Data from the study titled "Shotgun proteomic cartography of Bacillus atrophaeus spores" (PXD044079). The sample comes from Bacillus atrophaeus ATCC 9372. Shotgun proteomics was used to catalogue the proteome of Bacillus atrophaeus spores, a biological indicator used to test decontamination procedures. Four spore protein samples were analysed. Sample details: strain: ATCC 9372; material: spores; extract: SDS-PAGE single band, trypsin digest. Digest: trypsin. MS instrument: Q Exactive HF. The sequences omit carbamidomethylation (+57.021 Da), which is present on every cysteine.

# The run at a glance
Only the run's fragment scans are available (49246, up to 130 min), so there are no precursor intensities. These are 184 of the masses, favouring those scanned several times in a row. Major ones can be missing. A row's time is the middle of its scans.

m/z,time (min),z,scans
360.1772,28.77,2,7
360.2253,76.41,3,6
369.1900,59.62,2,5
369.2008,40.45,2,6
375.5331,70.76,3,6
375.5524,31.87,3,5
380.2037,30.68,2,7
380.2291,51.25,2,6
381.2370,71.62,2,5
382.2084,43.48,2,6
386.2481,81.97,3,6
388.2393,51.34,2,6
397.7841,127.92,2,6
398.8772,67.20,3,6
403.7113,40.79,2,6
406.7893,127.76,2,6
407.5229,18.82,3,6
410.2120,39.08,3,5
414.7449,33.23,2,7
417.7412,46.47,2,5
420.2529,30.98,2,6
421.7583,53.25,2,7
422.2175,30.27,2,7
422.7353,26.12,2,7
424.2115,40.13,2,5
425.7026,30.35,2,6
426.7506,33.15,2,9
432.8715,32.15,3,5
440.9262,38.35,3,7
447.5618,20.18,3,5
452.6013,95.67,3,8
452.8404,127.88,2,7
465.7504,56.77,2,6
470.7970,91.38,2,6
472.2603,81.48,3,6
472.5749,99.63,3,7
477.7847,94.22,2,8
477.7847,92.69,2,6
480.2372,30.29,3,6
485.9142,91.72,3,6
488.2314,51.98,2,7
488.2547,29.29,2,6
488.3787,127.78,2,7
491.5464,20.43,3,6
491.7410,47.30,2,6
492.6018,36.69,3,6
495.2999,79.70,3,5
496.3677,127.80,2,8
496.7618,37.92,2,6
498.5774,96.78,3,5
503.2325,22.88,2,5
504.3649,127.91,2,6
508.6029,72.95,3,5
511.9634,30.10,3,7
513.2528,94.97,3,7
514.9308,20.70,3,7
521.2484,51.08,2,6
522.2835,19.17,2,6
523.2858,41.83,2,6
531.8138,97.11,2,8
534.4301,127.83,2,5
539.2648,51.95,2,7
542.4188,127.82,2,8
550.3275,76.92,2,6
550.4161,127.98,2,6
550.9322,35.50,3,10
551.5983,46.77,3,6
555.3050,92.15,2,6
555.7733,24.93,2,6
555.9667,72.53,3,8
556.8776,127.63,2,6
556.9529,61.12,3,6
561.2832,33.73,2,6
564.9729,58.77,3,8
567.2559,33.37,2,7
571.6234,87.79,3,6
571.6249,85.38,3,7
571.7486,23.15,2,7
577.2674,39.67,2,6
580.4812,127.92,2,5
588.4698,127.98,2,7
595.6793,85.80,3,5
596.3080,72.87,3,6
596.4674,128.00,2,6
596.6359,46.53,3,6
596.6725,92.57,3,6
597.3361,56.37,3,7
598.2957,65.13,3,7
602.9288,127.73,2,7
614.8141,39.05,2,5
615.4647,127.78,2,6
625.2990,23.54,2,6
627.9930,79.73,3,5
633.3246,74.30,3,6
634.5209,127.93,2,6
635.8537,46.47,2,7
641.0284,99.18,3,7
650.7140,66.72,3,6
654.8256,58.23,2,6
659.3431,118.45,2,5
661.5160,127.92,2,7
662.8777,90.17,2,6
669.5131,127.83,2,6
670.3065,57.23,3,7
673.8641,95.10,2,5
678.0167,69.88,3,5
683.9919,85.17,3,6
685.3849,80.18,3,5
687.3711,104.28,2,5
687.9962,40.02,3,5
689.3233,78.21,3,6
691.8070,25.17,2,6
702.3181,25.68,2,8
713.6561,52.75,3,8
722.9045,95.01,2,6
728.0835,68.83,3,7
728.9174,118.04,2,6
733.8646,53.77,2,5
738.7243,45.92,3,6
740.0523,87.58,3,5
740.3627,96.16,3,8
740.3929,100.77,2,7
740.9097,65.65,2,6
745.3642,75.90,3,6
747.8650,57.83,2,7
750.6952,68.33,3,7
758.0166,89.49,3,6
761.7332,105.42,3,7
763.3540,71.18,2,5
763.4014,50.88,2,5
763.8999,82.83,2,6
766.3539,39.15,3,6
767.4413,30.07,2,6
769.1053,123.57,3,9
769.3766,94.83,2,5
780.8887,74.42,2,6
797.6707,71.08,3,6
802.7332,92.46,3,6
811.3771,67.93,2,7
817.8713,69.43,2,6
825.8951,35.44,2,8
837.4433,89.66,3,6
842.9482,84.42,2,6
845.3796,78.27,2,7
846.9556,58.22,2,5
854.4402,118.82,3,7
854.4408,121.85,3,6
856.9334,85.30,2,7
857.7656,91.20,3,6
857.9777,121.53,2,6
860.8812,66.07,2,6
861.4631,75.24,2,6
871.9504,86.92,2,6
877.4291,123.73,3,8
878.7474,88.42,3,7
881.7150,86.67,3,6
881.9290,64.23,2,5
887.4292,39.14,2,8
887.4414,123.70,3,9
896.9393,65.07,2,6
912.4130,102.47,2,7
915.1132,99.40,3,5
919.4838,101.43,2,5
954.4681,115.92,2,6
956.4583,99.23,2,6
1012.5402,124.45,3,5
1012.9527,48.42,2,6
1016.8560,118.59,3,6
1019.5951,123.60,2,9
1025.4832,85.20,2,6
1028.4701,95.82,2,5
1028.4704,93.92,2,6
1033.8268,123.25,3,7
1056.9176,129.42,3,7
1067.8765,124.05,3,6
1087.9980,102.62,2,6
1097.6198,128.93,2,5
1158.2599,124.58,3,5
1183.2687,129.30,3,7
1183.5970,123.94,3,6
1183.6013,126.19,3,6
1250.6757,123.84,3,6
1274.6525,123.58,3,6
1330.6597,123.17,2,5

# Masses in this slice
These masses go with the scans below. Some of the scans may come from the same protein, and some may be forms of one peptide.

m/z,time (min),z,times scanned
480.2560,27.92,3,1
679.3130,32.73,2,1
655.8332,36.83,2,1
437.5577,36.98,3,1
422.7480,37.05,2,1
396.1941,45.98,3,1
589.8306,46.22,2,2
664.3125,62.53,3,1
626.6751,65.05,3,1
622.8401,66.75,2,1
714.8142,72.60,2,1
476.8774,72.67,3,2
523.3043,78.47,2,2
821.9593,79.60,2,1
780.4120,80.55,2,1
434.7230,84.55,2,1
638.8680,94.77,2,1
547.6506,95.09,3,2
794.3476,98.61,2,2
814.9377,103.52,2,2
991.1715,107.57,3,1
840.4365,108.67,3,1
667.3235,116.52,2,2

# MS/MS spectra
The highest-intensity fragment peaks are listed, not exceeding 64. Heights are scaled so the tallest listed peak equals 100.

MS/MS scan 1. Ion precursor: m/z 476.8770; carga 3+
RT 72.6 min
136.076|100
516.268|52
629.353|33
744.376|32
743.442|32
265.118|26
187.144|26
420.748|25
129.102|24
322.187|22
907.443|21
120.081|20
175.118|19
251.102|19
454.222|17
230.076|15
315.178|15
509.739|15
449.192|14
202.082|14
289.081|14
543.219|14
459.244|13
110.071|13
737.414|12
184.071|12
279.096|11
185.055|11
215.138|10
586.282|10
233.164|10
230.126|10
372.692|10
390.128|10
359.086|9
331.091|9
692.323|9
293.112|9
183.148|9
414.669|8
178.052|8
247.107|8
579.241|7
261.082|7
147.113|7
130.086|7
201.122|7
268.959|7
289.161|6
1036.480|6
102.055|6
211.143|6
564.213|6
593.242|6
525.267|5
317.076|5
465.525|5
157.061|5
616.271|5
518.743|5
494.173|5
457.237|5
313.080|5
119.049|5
ID: NDYEYDLGHFR
Certainty: 99%
Also possible: none close
From: tRNA uridine(34) hydroxylase (trhO, A0ABN3ZL41)
Matched peaks: {"imm. E": 102.055, "imm. H": 110.071, "imm. F": 120.081, "imm. Y": 136.076, "y1+": 175.118, "a2+": 202.082, "b2+": 230.076, "y3++": 230.126, "DY-CO internal": 251.102, "YE-CO internal": 265.118, "DY internal": 279.096, "YE internal": 293.112, "y5++": 315.178, "y2+": 322.187, "y6++": 372.692, "y7++": 454.222, "y3+": 459.244, "y8-H2O++": 509.739, "y4+": 516.268, "y8++": 518.743, "y5+": 629.353, "y6+": 744.376, "y7+": 907.443, "y8+": 1036.480}

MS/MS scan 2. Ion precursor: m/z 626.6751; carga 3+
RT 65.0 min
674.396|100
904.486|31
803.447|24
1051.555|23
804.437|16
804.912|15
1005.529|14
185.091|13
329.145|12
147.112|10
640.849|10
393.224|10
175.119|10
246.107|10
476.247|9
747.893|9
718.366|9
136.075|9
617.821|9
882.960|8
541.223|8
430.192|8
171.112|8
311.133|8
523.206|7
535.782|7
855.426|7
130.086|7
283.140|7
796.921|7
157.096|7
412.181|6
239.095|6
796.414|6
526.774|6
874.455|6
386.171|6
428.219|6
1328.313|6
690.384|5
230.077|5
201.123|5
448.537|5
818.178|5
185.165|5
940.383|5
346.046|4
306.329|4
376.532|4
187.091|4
ID: LGVNDVTKPVHELSGGQK
Certainty: 99%
Also possible: none close
From: ABC protein involved in RecA-independent precise excision of transposons (BATR1942_01285, A0ABN3Z5H3)
Matched peaks: {"y1-NH3+": 130.086, "y1+": 147.112, "b2+": 171.112, "VND internal": 329.145, "y8++": 428.219, "NDVT internal": 430.192, "y5+": 476.247, "y12++": 640.849, "y13++": 690.384, "y7+": 718.366, "y14++": 747.893, "y15-NH3++": 796.414, "y15-NH3++ iso1": 796.921, "y15++": 804.912, "y8+": 855.426, "y17-NH3++": 874.455, "y17++": 882.960, "y10+": 1051.555}
Another precursor seems to contribute: SGTTTEPAIAFR (2+, m/z 625.82): y1+ 175.119, b3+ 246.107, y3+ 393.224, y6+ 674.396, y8+ 904.486, y9+ 1005.529

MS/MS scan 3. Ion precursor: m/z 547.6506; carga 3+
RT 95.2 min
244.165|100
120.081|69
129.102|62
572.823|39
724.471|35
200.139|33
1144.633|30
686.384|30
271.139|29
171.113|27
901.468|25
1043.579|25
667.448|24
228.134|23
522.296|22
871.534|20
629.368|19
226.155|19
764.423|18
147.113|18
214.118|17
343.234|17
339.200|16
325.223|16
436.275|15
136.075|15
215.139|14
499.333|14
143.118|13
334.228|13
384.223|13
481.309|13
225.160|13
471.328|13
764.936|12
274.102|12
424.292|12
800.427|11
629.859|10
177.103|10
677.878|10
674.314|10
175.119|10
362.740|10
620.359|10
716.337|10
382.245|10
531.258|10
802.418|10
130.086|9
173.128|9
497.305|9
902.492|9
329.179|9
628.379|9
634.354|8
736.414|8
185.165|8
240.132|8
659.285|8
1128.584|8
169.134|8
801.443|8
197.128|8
ID: LGVNLTGDFGPVKVPK
Certainty: 99%
Also possible: none close
From: Signal peptidase I (BATR1942_04970, A0ABM5LVM0)
Matched peaks: {"imm. F": 120.081, "y1-H2O+": 129.102, "y1-NH3+": 130.086, "a2+": 143.118, "y1+": 147.113, "PV-CO internal": 169.134, "b2+": 171.113, "PV internal": 197.128, "NL-CO internal": 200.139, "VN internal": 214.118, "LT internal": 215.139, "y2-H2O+": 226.155, "NL internal": 228.134, "y2+": 244.165, "GVN internal": 271.139, "TGD internal": 274.102, "y3-H2O+": 325.223, "NLT internal": 329.179, "y6++": 334.228, "y3+": 343.234, "y7++": 362.740, "GPVK internal": 382.245, "b4+": 384.223, "PVKV internal": 424.292, "y8++": 436.275, "y4+": 471.328, "b5+": 497.305, "y10++": 522.296, "y11++": 572.823, "y12-H2O++": 620.359, "y12++": 629.368, "y6+": 667.448, "y13-NH3++": 677.878, "y13++": 686.384, "y7+": 724.471, "y15++": 764.423, "y8+": 871.534, "y10+": 1043.579, "y11+": 1144.633}

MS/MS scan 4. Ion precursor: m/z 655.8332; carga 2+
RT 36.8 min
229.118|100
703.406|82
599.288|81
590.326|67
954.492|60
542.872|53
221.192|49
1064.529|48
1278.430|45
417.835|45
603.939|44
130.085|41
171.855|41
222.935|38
ID: IDESYLSNNKK
Certainty: 90%
Also possible: none close
From: Signal peptidase I (BATR1942_04970, A0ABM5LVM0)
Matched peaks: {"y1-NH3+": 130.085, "b2+": 229.118, "y5+": 590.326, "y10++": 599.288, "y6+": 703.406, "y9-H2O+": 1064.529}

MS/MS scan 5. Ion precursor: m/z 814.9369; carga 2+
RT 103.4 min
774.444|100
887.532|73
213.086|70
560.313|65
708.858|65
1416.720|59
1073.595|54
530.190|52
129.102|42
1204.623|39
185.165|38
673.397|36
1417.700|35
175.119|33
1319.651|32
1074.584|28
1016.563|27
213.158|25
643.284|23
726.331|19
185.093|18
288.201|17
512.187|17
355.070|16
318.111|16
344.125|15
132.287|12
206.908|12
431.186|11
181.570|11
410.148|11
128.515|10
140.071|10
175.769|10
ID: VIPDMGEITIGQTVR
Certainty: 99%
Also possible: none close
From: ABC protein involved in RecA-independent precise excision of transposons (BATR1942_01285, A0ABN3Z5H3)
Matched peaks: {"y1+": 175.119, "PD-CO internal": 185.093, "a2+": 185.165, "PD internal": 213.086, "b2+": 213.158, "MGE internal": 318.111, "PDM internal": 344.125, "PDMGE internal": 530.190, "y5+": 560.313, "y6+": 673.397, "y13++": 708.858, "y7+": 774.444, "y8+": 887.532, "y9+": 1016.563, "y10+": 1073.595, "y11+": 1204.623, "y12+": 1319.651, "y13+": 1416.720}

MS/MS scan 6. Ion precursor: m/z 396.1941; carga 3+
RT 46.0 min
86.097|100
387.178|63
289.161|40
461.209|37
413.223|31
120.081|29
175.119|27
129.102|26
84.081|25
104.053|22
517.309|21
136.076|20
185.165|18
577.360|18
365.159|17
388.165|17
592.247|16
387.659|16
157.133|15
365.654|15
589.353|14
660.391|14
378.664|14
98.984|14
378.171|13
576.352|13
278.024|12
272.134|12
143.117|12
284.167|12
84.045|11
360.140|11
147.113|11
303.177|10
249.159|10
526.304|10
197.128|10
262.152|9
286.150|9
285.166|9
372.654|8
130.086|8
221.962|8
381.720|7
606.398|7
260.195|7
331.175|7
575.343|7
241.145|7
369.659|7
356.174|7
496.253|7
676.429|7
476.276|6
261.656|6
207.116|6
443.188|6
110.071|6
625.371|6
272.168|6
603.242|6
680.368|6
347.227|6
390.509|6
ID: GKYFVMGDNR
Certainty: 99%
Also possible: none close
From: Signal peptidase I (BATR1942_04970, A0ABM5LVM0)
Matched peaks: {"imm. K-NH3": 84.081, "imm. M": 104.053, "imm. F": 120.081, "imm. Y": 136.076, "y1+": 175.119, "y2-NH3+": 272.134, "y2+": 289.161, "b3-H2O+": 331.175, "y4+": 461.209, "b4+": 496.253, "y5+": 592.247}

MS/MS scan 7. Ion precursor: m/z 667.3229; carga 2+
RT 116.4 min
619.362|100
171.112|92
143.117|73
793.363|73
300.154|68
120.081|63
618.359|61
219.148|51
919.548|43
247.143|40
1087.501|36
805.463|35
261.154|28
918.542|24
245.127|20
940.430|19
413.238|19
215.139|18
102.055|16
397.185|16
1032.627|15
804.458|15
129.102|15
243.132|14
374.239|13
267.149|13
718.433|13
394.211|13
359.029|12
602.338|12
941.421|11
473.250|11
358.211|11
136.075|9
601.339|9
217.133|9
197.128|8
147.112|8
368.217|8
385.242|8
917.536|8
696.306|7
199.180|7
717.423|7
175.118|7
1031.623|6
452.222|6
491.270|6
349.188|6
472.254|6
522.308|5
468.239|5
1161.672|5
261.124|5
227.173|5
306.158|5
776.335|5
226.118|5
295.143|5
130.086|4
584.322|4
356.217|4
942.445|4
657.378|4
ID: FVFFPFNEMR
Certainty: 99%
Also possible: none close
From: Signal peptidase I (BATR1942_04970, A0ABM5LVM0)
Matched peaks: {"imm. E": 102.055, "imm. F": 120.081, "y1+": 175.118, "a2+": 219.148, "b2+": 247.143, "y2+": 306.158, "b3+": 394.211, "y6++": 397.185, "y5+": 696.306, "y6-NH3+": 776.335, "y6+": 793.363, "y7+": 940.430, "y8+": 1087.501}

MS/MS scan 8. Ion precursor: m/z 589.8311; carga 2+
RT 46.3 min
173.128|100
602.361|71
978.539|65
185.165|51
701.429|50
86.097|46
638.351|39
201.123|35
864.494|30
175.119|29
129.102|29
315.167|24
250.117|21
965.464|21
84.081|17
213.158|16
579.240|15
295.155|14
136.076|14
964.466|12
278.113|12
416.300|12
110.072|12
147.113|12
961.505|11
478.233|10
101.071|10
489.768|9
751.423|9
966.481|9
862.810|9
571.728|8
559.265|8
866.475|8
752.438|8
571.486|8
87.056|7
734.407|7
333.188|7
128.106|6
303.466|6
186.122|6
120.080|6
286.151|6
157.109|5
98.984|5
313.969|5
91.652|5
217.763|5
ID: TVNYVGELKR
Certainty: 99%
Also possible: none close
From: Signal peptidase I (BATR1942_04970, A0ABM5LVM0)
Matched peaks: {"imm. K-NH3": 84.081, "imm. L/I": 86.097, "imm. N": 87.056, "imm. Y": 136.076, "y1-H2O+": 157.109, "a2+": 173.128, "y1+": 175.119, "b2+": 201.123, "NY-CO internal": 250.117, "NY internal": 278.113, "b3+": 315.167, "y3+": 416.300, "b4+": 478.233, "y8++": 489.768, "y5+": 602.361, "y6+": 701.429, "y7+": 864.494, "y8-NH3+": 961.505, "y8+": 978.539}

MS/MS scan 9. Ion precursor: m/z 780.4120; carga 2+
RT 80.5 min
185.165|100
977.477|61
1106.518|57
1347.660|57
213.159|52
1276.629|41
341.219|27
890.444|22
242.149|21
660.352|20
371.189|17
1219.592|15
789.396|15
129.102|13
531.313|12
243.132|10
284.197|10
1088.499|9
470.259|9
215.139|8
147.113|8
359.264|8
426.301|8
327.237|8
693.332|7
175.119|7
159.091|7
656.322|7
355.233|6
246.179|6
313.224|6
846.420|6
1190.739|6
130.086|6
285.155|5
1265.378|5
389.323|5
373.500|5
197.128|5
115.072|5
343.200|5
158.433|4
ID: VIAGLESTEEGDIVK
Certainty: 99%
Also possible: none close
From: ABC protein involved in RecA-independent precise excision of transposons (BATR1942_01285, A0ABN3Z5H3)
Matched peaks: {"y1-H2O+": 129.102, "y1-NH3+": 130.086, "y1+": 147.113, "a2+": 185.165, "b2+": 213.159, "LE-CO internal": 215.139, "IAG internal": 242.149, "LE internal": 243.132, "y2+": 246.179, "b3+": 284.197, "a4+": 313.224, "b4+": 341.219, "IAGL internal": 355.233, "y3+": 359.264, "AGLE internal": 371.189, "y5+": 531.313, "y6+": 660.352, "y7+": 789.396, "y8+": 890.444, "y9+": 977.477, "y10-H2O+": 1088.499, "y10+": 1106.518, "y11+": 1219.592, "y12+": 1276.629, "y13+": 1347.660}

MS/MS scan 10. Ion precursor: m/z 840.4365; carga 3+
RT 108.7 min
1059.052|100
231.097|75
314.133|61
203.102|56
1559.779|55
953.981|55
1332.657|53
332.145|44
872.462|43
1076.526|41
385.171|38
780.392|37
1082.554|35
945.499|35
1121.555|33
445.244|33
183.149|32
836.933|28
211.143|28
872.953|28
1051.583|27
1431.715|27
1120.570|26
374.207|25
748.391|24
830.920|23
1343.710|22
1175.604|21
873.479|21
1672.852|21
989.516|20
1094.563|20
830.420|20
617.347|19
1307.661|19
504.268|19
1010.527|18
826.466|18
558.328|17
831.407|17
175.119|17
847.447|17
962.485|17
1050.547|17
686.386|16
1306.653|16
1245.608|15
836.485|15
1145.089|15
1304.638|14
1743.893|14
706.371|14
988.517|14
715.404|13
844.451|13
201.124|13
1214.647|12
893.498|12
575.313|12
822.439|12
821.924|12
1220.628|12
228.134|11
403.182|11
ID: TETAPLYALGAVSYHTELLRGEQ
Certainty: 90%
Also possible: none close
From: Ribosomal RNA small subunit methyltransferase E (BATR1942_11030, A0ABN3ZFS1)
Matched peaks: {"PL-CO internal": 183.149, "a2+": 203.102, "PL internal": 211.143, "GAV internal": 228.134, "b2+": 231.097, "b3-H2O+": 314.133, "b3+": 332.145, "PLY internal": 374.207, "b4-H2O+": 385.171, "b4+": 403.182, "APLY internal": 445.244, "PLYAL internal": 558.328, "y6+": 715.404, "y14++": 780.392, "y15++": 836.933, "y7+": 844.451, "y16++": 872.462, "y8+": 945.499, "y17++": 953.981, "y18++": 1010.527, "y19-NH3++": 1050.547, "y19++": 1059.052, "y9+": 1082.554, "y20++": 1094.563, "y21++": 1145.089, "y10+": 1245.608, "y11+": 1332.657, "y12+": 1431.715, "y14+": 1559.779, "y15+": 1672.852, "y16+": 1743.893}

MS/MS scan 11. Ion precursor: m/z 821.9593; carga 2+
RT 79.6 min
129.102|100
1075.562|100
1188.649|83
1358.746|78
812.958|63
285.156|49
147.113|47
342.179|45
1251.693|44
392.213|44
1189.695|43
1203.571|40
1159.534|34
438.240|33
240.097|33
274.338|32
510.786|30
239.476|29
ID: NGLGLIAEDRIVGTSK
Certainty: 90%
Also possible: none close
From: Signal peptidase I (BATR1942_04970, A0ABM5LVM0)
Matched peaks: {"y1-H2O+": 129.102, "y1+": 147.113, "b3+": 285.156, "b4+": 342.179, "y4+": 392.213, "b5-NH3+": 438.240, "prec-H2O++": 812.958, "y10+": 1075.562, "y11+": 1188.649, "b12+": 1251.693, "y13+": 1358.746}

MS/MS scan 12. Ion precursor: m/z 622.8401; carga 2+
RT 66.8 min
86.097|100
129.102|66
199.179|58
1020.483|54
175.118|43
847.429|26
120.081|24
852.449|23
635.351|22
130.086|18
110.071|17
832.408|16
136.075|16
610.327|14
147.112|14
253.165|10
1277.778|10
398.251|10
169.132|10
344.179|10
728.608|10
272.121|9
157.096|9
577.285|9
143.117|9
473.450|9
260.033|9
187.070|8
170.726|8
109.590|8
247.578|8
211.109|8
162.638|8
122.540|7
ID: GAIRPDIEAFR
Certainty: 90%
Also possible: none close
From: tRNA uridine(34) hydroxylase (trhO, A0ABN3ZL41)
Matched peaks: {"imm. L/I": 86.097, "imm. F": 120.081, "y1+": 175.118, "b4+": 398.251, "b6+": 610.327, "y5+": 635.351, "y7+": 847.429, "b8+": 852.449}

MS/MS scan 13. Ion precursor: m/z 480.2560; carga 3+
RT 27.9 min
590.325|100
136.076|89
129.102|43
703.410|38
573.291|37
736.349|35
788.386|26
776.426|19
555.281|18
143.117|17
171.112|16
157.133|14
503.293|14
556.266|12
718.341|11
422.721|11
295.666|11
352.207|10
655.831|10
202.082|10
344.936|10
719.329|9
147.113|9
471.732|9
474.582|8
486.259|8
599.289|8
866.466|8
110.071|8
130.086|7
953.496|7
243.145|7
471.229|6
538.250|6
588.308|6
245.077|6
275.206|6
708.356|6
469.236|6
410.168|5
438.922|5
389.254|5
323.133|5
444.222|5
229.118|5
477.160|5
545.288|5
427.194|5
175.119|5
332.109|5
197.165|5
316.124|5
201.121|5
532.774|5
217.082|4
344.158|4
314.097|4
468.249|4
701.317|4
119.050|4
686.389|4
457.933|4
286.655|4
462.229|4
Compared with scan 4, the neutral mass is about 128.09 Da heavier. Recurring here: scan 4's y5+, y6+ and y10++.
ID: KIDESYLSNNKK
Certainty: 99%
Also possible: none close
From: Signal peptidase I (BATR1942_04970, A0ABM5LVM0)
Matched peaks: {"y1-H2O+": 129.102, "y1-NH3+": 130.086, "imm. Y": 136.076, "y1+": 147.113, "SN internal": 202.082, "ES internal": 217.082, "ID internal": 229.118, "NK internal": 243.145, "DE internal": 245.077, "y2+": 275.206, "y5++": 295.666, "DES-H2O internal": 314.097, "SNN internal": 316.124, "DES internal": 332.109, "y6++": 352.207, "y3+": 389.254, "SNNK internal": 444.222, "b4-H2O+": 468.249, "prec-NH3+++": 474.582, "b4+": 486.259, "y4+": 503.293, "y9-H2O++": 532.774, "a5+": 545.288, "b5-H2O+": 555.281, "b5-NH3+": 556.266, "b5+": 573.291, "y5+": 590.325, "y10++": 599.289, "y11++": 655.831, "y6-NH3+": 686.389, "y6+": 703.410, "a6+": 708.356, "b6-H2O+": 718.341, "b6-NH3+": 719.329, "b6+": 736.349, "y7+": 866.466, "y8+": 953.496}

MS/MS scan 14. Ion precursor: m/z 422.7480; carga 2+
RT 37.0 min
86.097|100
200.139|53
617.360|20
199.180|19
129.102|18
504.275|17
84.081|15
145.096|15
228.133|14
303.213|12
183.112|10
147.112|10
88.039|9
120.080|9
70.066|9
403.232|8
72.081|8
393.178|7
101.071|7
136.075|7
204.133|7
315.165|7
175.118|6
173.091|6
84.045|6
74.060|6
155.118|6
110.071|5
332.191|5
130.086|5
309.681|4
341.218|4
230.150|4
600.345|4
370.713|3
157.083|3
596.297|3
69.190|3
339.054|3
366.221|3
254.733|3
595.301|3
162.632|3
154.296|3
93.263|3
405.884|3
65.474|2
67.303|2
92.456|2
ID: NLLTAQGK
Certainty: 99%
Also possible: none close
From: ABC protein involved in RecA-independent precise excision of transposons (BATR1942_01285, A0ABN3Z5H3)
Matched peaks: {"imm. T": 74.060, "imm. Q-NH3": 84.045, "imm. K-NH3": 84.081, "imm. L/I": 86.097, "imm. Q": 101.071, "y1-H2O+": 129.102, "y1-NH3+": 130.086, "TA-CO internal": 145.096, "y1+": 147.112, "TA internal": 173.091, "a2+": 200.139, "y2+": 204.133, "b2+": 228.133, "y3-NH3+": 315.165, "y3+": 332.191, "b3+": 341.218, "y4+": 403.232, "y5+": 504.275, "y6+": 617.360}

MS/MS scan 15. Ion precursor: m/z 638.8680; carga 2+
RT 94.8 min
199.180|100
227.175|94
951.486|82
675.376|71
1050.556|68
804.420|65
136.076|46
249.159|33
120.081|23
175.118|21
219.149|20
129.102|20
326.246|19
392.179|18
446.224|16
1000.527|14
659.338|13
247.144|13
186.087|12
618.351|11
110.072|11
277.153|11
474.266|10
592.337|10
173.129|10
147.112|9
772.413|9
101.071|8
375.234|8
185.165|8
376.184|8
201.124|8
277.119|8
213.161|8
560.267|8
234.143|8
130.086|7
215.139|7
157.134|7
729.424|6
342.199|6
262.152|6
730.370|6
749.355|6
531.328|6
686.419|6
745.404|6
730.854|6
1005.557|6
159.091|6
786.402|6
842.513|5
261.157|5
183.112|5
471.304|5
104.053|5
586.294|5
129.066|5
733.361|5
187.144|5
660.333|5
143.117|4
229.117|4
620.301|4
ID: LIVFEGSGVISR
Certainty: 99%
Also possible: none close
From: ABC protein involved in RecA-independent precise excision of transposons (BATR1942_01285, A0ABN3Z5H3)
Matched peaks: {"imm. F": 120.081, "IS-CO internal": 173.129, "y1+": 175.118, "IS-H2O internal": 183.112, "IV-CO internal": 185.165, "a2+": 199.180, "IS internal": 201.124, "IV internal": 213.161, "VF-CO internal": 219.149, "b2+": 227.175, "VF internal": 247.144, "y2+": 262.152, "FE internal": 277.119, "b3+": 326.246, "y3+": 375.234, "VFE internal": 376.184, "y5+": 531.328, "y6+": 618.351, "y7+": 675.376, "y8-H2O+": 786.402, "y8+": 804.420, "y9+": 951.486, "y10+": 1050.556}

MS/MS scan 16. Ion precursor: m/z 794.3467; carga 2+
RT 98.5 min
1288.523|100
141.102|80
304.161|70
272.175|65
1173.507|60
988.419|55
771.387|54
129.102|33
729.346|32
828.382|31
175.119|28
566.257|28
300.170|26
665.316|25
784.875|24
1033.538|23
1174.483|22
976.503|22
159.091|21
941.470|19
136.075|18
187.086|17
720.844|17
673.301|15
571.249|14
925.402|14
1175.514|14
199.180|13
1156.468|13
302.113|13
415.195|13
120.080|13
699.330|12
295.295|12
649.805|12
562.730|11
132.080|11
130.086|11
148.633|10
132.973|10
ID: LWDGQCYVFDER
Certainty: 99%
Also possible: none close
From: tRNA uridine(34) hydroxylase (trhO, A0ABN3ZL41)
Matched peaks: {"imm. F": 120.080, "imm. Y": 136.075, "imm. W": 159.091, "y1+": 175.119, "a2+": 272.175, "b2+": 300.170, "WD internal": 302.113, "y2+": 304.161, "b3+": 415.195, "y4+": 566.257, "y5+": 665.316, "y6+": 828.382, "y7+": 988.419, "y9-NH3+": 1156.468, "y9+": 1173.507, "y10+": 1288.523}

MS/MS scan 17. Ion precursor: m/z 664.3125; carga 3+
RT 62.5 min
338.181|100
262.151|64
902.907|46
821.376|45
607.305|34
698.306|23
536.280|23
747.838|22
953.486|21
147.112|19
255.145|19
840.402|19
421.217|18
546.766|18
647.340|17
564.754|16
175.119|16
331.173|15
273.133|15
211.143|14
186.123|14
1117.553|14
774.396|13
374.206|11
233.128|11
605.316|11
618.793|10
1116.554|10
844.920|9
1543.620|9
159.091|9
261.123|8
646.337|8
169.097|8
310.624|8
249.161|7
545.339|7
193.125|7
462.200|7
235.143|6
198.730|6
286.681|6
ID: GKYFVMGDNRLNSMDSR with an M+1 precursor
Certainty: 90%
Also possible: none close
From: Signal peptidase I (BATR1942_04970, A0ABM5LVM0)
Matched peaks: {"b2-NH3+": 169.097, "y1+": 175.119, "b2+": 186.123, "y2+": 262.151, "b3-H2O+": 331.173, "y9++": 546.766, "y12++": 698.306, "y13++": 747.838, "y14++": 821.376, "y15++": 902.907}

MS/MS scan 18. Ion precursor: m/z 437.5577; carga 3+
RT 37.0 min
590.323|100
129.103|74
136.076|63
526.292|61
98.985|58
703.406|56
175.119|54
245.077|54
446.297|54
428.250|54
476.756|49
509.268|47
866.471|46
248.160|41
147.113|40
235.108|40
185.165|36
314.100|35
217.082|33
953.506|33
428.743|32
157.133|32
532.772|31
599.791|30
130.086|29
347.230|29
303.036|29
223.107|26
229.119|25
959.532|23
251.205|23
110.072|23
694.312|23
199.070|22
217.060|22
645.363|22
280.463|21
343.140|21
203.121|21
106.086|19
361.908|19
The same neutral mass as scan 4, in a different charge state and at about the same time. The peaks in common include that scan's b2+, y5+ and y6+.
ID: IDESYLSNNKK
Certainty: 99%
Also possible: none close
From: Signal peptidase I (BATR1942_04970, A0ABM5LVM0)
Matched peaks: {"y1-H2O+": 129.103, "y1-NH3+": 130.086, "imm. Y": 136.076, "y1+": 147.113, "b2+": 229.119, "y9-H2O++": 532.772, "y5+": 590.323, "y6+": 703.406, "y7+": 866.471, "y8+": 953.506}

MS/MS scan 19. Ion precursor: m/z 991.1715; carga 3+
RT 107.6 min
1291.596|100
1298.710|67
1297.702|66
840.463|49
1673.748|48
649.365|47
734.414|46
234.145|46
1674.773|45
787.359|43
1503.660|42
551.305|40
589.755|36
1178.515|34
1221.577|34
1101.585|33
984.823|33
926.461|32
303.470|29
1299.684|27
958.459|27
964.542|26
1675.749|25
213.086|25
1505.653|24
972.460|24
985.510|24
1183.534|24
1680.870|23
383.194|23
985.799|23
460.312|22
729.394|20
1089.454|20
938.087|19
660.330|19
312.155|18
ID: EAAEQSYRNEIPDVAPVHTFQQLLSK with an M+1 precursor
Certainty: 90%
Also possible: none close
From: Ribosomal RNA small subunit methyltransferase E (BATR1942_11030, A0ABN3ZFS1)
Matched peaks: {"PD internal": 213.086, "y2+": 234.145, "PDV internal": 312.155, "PDVA internal": 383.194, "y4+": 460.312, "y9++": 551.305, "b10++": 589.755, "y11++": 649.365, "y13++": 734.414, "y15++": 840.463, "b17-H2O++": 926.461, "y8+": 964.542, "prec-H2O+++": 984.823, "y9+": 1101.585, "b10+": 1178.515, "b21-NH3++": 1183.534, "b11+": 1291.596, "y11+": 1297.702, "y11+ iso1": 1298.710, "b13+": 1503.660, "b15+": 1673.748}

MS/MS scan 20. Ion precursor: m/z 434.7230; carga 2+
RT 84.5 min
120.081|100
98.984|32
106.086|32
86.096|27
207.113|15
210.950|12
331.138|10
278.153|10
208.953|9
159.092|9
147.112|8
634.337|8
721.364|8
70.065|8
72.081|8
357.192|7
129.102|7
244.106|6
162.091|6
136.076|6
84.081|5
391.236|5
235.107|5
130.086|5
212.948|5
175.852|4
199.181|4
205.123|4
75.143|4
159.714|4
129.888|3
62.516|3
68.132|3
ID: FSGWLMK
Certainty: 99%
Also possible: none close
From: tRNA uridine(34) hydroxylase (trhO, A0ABN3ZL41)
Matched peaks: {"imm. K-NH3": 84.081, "imm. L/I": 86.096, "imm. F": 120.081, "y1-H2O+": 129.102, "y1-NH3+": 130.086, "y1+": 147.112, "imm. W": 159.092, "a2+": 207.113, "b2+": 235.107, "GW internal": 244.106, "y2+": 278.153, "SGW internal": 331.138, "GWL internal": 357.192, "y3+": 391.236, "y5+": 634.337, "y6+": 721.364}

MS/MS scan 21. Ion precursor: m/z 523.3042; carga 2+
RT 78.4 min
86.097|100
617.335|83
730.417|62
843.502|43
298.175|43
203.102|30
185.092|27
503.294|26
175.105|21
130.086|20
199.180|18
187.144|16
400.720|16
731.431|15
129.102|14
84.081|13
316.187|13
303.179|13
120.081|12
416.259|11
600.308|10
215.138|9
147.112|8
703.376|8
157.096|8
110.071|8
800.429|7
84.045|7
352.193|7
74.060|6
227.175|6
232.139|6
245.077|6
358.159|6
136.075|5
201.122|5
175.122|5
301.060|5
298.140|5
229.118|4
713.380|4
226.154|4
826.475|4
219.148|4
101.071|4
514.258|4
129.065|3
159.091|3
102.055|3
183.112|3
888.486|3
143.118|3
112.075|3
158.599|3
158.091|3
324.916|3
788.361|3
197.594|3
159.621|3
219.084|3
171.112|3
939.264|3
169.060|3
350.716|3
ID: TTLLNSLAGR
Certainty: 99%
Also possible: none close
From: ABC protein involved in RecA-independent precise excision of transposons (BATR1942_01285, A0ABN3Z5H3)
Matched peaks: {"a1+": 74.060, "imm. L/I": 86.097, "AG-CO internal": 101.071, "AG internal": 129.065, "y1-NH3+": 158.091, "a2+": 175.105, "y1+": 175.122, "SL-H2O internal": 183.112, "b2-H2O+": 185.092, "TL-CO internal": 187.144, "LL-CO internal": 199.180, "SL internal": 201.122, "b2+": 203.102, "TL internal": 215.138, "LL internal": 227.175, "y2+": 232.139, "b3-H2O+": 298.175, "y3+": 303.179, "b3+": 316.187, "y4+": 416.259, "y5+": 503.294, "y6-NH3+": 600.308, "y6+": 617.335, "y7+": 730.417, "y8-NH3+": 826.475, "y8+": 843.502}

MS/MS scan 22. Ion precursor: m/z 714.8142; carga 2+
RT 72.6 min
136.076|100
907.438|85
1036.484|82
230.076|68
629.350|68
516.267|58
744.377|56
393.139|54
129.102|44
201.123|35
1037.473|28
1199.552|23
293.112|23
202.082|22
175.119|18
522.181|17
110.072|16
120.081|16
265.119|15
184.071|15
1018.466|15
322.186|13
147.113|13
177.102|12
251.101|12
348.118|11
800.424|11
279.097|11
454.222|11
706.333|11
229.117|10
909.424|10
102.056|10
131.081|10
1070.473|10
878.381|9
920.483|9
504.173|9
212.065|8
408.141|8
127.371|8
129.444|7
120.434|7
Same neutral mass as scan 1, in a different charge state and at about the same time. Recurring here: that scan's y1+, y2+, y4+, y5+, y6+, y7+, y7++ and y8+.
ID: NDYEYDLGHFR
Certainty: 99%
Also possible: none close
From: tRNA uridine(34) hydroxylase (trhO, A0ABN3ZL41)
Matched peaks: {"imm. E": 102.056, "imm. H": 110.072, "imm. F": 120.081, "imm. Y": 136.076, "y1+": 175.119, "DL-CO internal": 201.123, "a2+": 202.082, "b2-H2O+": 212.065, "DL internal": 229.117, "b2+": 230.076, "DY-CO internal": 251.101, "YE-CO internal": 265.119, "DY internal": 279.097, "YE internal": 293.112, "y2+": 322.186, "b3+": 393.139, "DYE internal": 408.141, "y7++": 454.222, "b4-H2O+": 504.173, "y4+": 516.267, "b4+": 522.181, "y5+": 629.350, "y6+": 744.377, "y7+": 907.438, "y8-H2O+": 1018.466, "y8+": 1036.484, "y9+": 1199.552}

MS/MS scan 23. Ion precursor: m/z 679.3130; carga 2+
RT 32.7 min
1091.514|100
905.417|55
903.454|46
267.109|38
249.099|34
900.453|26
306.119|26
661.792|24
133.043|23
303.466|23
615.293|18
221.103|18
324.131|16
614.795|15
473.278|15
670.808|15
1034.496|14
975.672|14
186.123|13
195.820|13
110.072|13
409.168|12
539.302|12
ID: EHGMTAEEINAR
Certainty: 90%
Also possible: none close
From: tRNA uridine(34) hydroxylase (trhO, A0ABN3ZL41)
Matched peaks: {"imm. H": 110.072, "b2-H2O+": 249.099, "b2+": 267.109, "b3-H2O+": 306.119, "b3+": 324.131, "y4+": 473.278, "y11++": 614.795, "y11++ iso1": 615.293, "y8+": 903.454, "y9+": 1034.496, "y10+": 1091.514}

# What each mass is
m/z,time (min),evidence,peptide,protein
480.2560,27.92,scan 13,KIDESYLSNNKK,Signal peptidase I (A0ABM5LVM0)
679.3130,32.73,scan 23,EHGMTAEEINAR,trhO
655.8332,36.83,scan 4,IDESYLSNNKK,Signal peptidase I (A0ABM5LVM0)
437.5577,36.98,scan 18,IDESYLSNNKK,Signal peptidase I (A0ABM5LVM0)
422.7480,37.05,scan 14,NLLTAQGK,ABC protein involved in RecA-independent precise excision of transposons (A0ABN3Z5H3)
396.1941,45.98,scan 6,GKYFVMGDNR,Signal peptidase I (A0ABM5LVM0)
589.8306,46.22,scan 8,TVNYVGELKR,Signal peptidase I (A0ABM5LVM0)
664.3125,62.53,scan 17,GKYFVMGDNRLNSMDSR with an M+1 precursor,Signal peptidase I (A0ABM5LVM0)
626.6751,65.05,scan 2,LGVNDVTKPVHELSGGQK,ABC protein involved in RecA-independent precise excision of transposons (A0ABN3Z5H3)
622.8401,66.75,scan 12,GAIRPDIEAFR,trhO
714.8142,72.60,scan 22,NDYEYDLGHFR,trhO
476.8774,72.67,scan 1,NDYEYDLGHFR,trhO
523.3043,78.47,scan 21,TTLLNSLAGR,ABC protein involved in RecA-independent precise excision of transposons (A0ABN3Z5H3)
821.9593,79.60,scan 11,NGLGLIAEDRIVGTSK,Signal peptidase I (A0ABM5LVM0)
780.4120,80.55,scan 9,VIAGLESTEEGDIVK,ABC protein involved in RecA-independent precise excision of transposons (A0ABN3Z5H3)
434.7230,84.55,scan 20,FSGWLMK,trhO
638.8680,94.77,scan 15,LIVFEGSGVISR,ABC protein involved in RecA-independent precise excision of transposons (A0ABN3Z5H3)
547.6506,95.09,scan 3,LGVNLTGDFGPVKVPK,Signal peptidase I (A0ABM5LVM0)
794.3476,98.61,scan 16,LWDGQCYVFDER,trhO
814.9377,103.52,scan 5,VIPDMGEITIGQTVR,ABC protein involved in RecA-independent precise excision of transposons (A0ABN3Z5H3)
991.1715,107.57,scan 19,EAAEQSYRNEIPDVAPVHTFQQLLSK with an M+1 precursor,Ribosomal RNA small subunit methyltransferase E (A0ABN3ZFS1)
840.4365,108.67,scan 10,TETAPLYALGAVSYHTELLRGEQ,Ribosomal RNA small subunit methyltransferase E (A0ABN3ZFS1)
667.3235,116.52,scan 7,FVFFPFNEMR,Signal peptidase I (A0ABM5LVM0)

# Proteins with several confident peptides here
- Scans 1, 12, 16, 20, 22 and 23: 5 peptides of tRNA uridine(34) hydroxylase (trhO, A0ABN3ZL41). These scans cover residues 136-157, 188-194, 220-231 and 298-309 of its 322 residues.
- Scans 2, 5, 9, 14, 15 and 21: 6 peptides of ABC protein involved in RecA-independent precise excision of transposons (BATR1942_01285, A0ABN3Z5H3). These scans cover residues 48-62, 120-127, 147-164, 358-382 and 507-518 of its 629 residues.
- Scans 3, 4, 6, 7, 8, 11, 13, 17 and 18: 8 peptides of Signal peptidase I (BATR1942_04970, A0ABM5LVM0). These scans cover residues 67-76, 116-127 and 132-190 of its 193 residues.
- Scans 10 and 19: 2 peptides of Ribosomal RNA small subunit methyltransferase E (BATR1942_11030, A0ABN3ZFS1). These scans cover residues 138-163 and 234-256 of its 256 residues.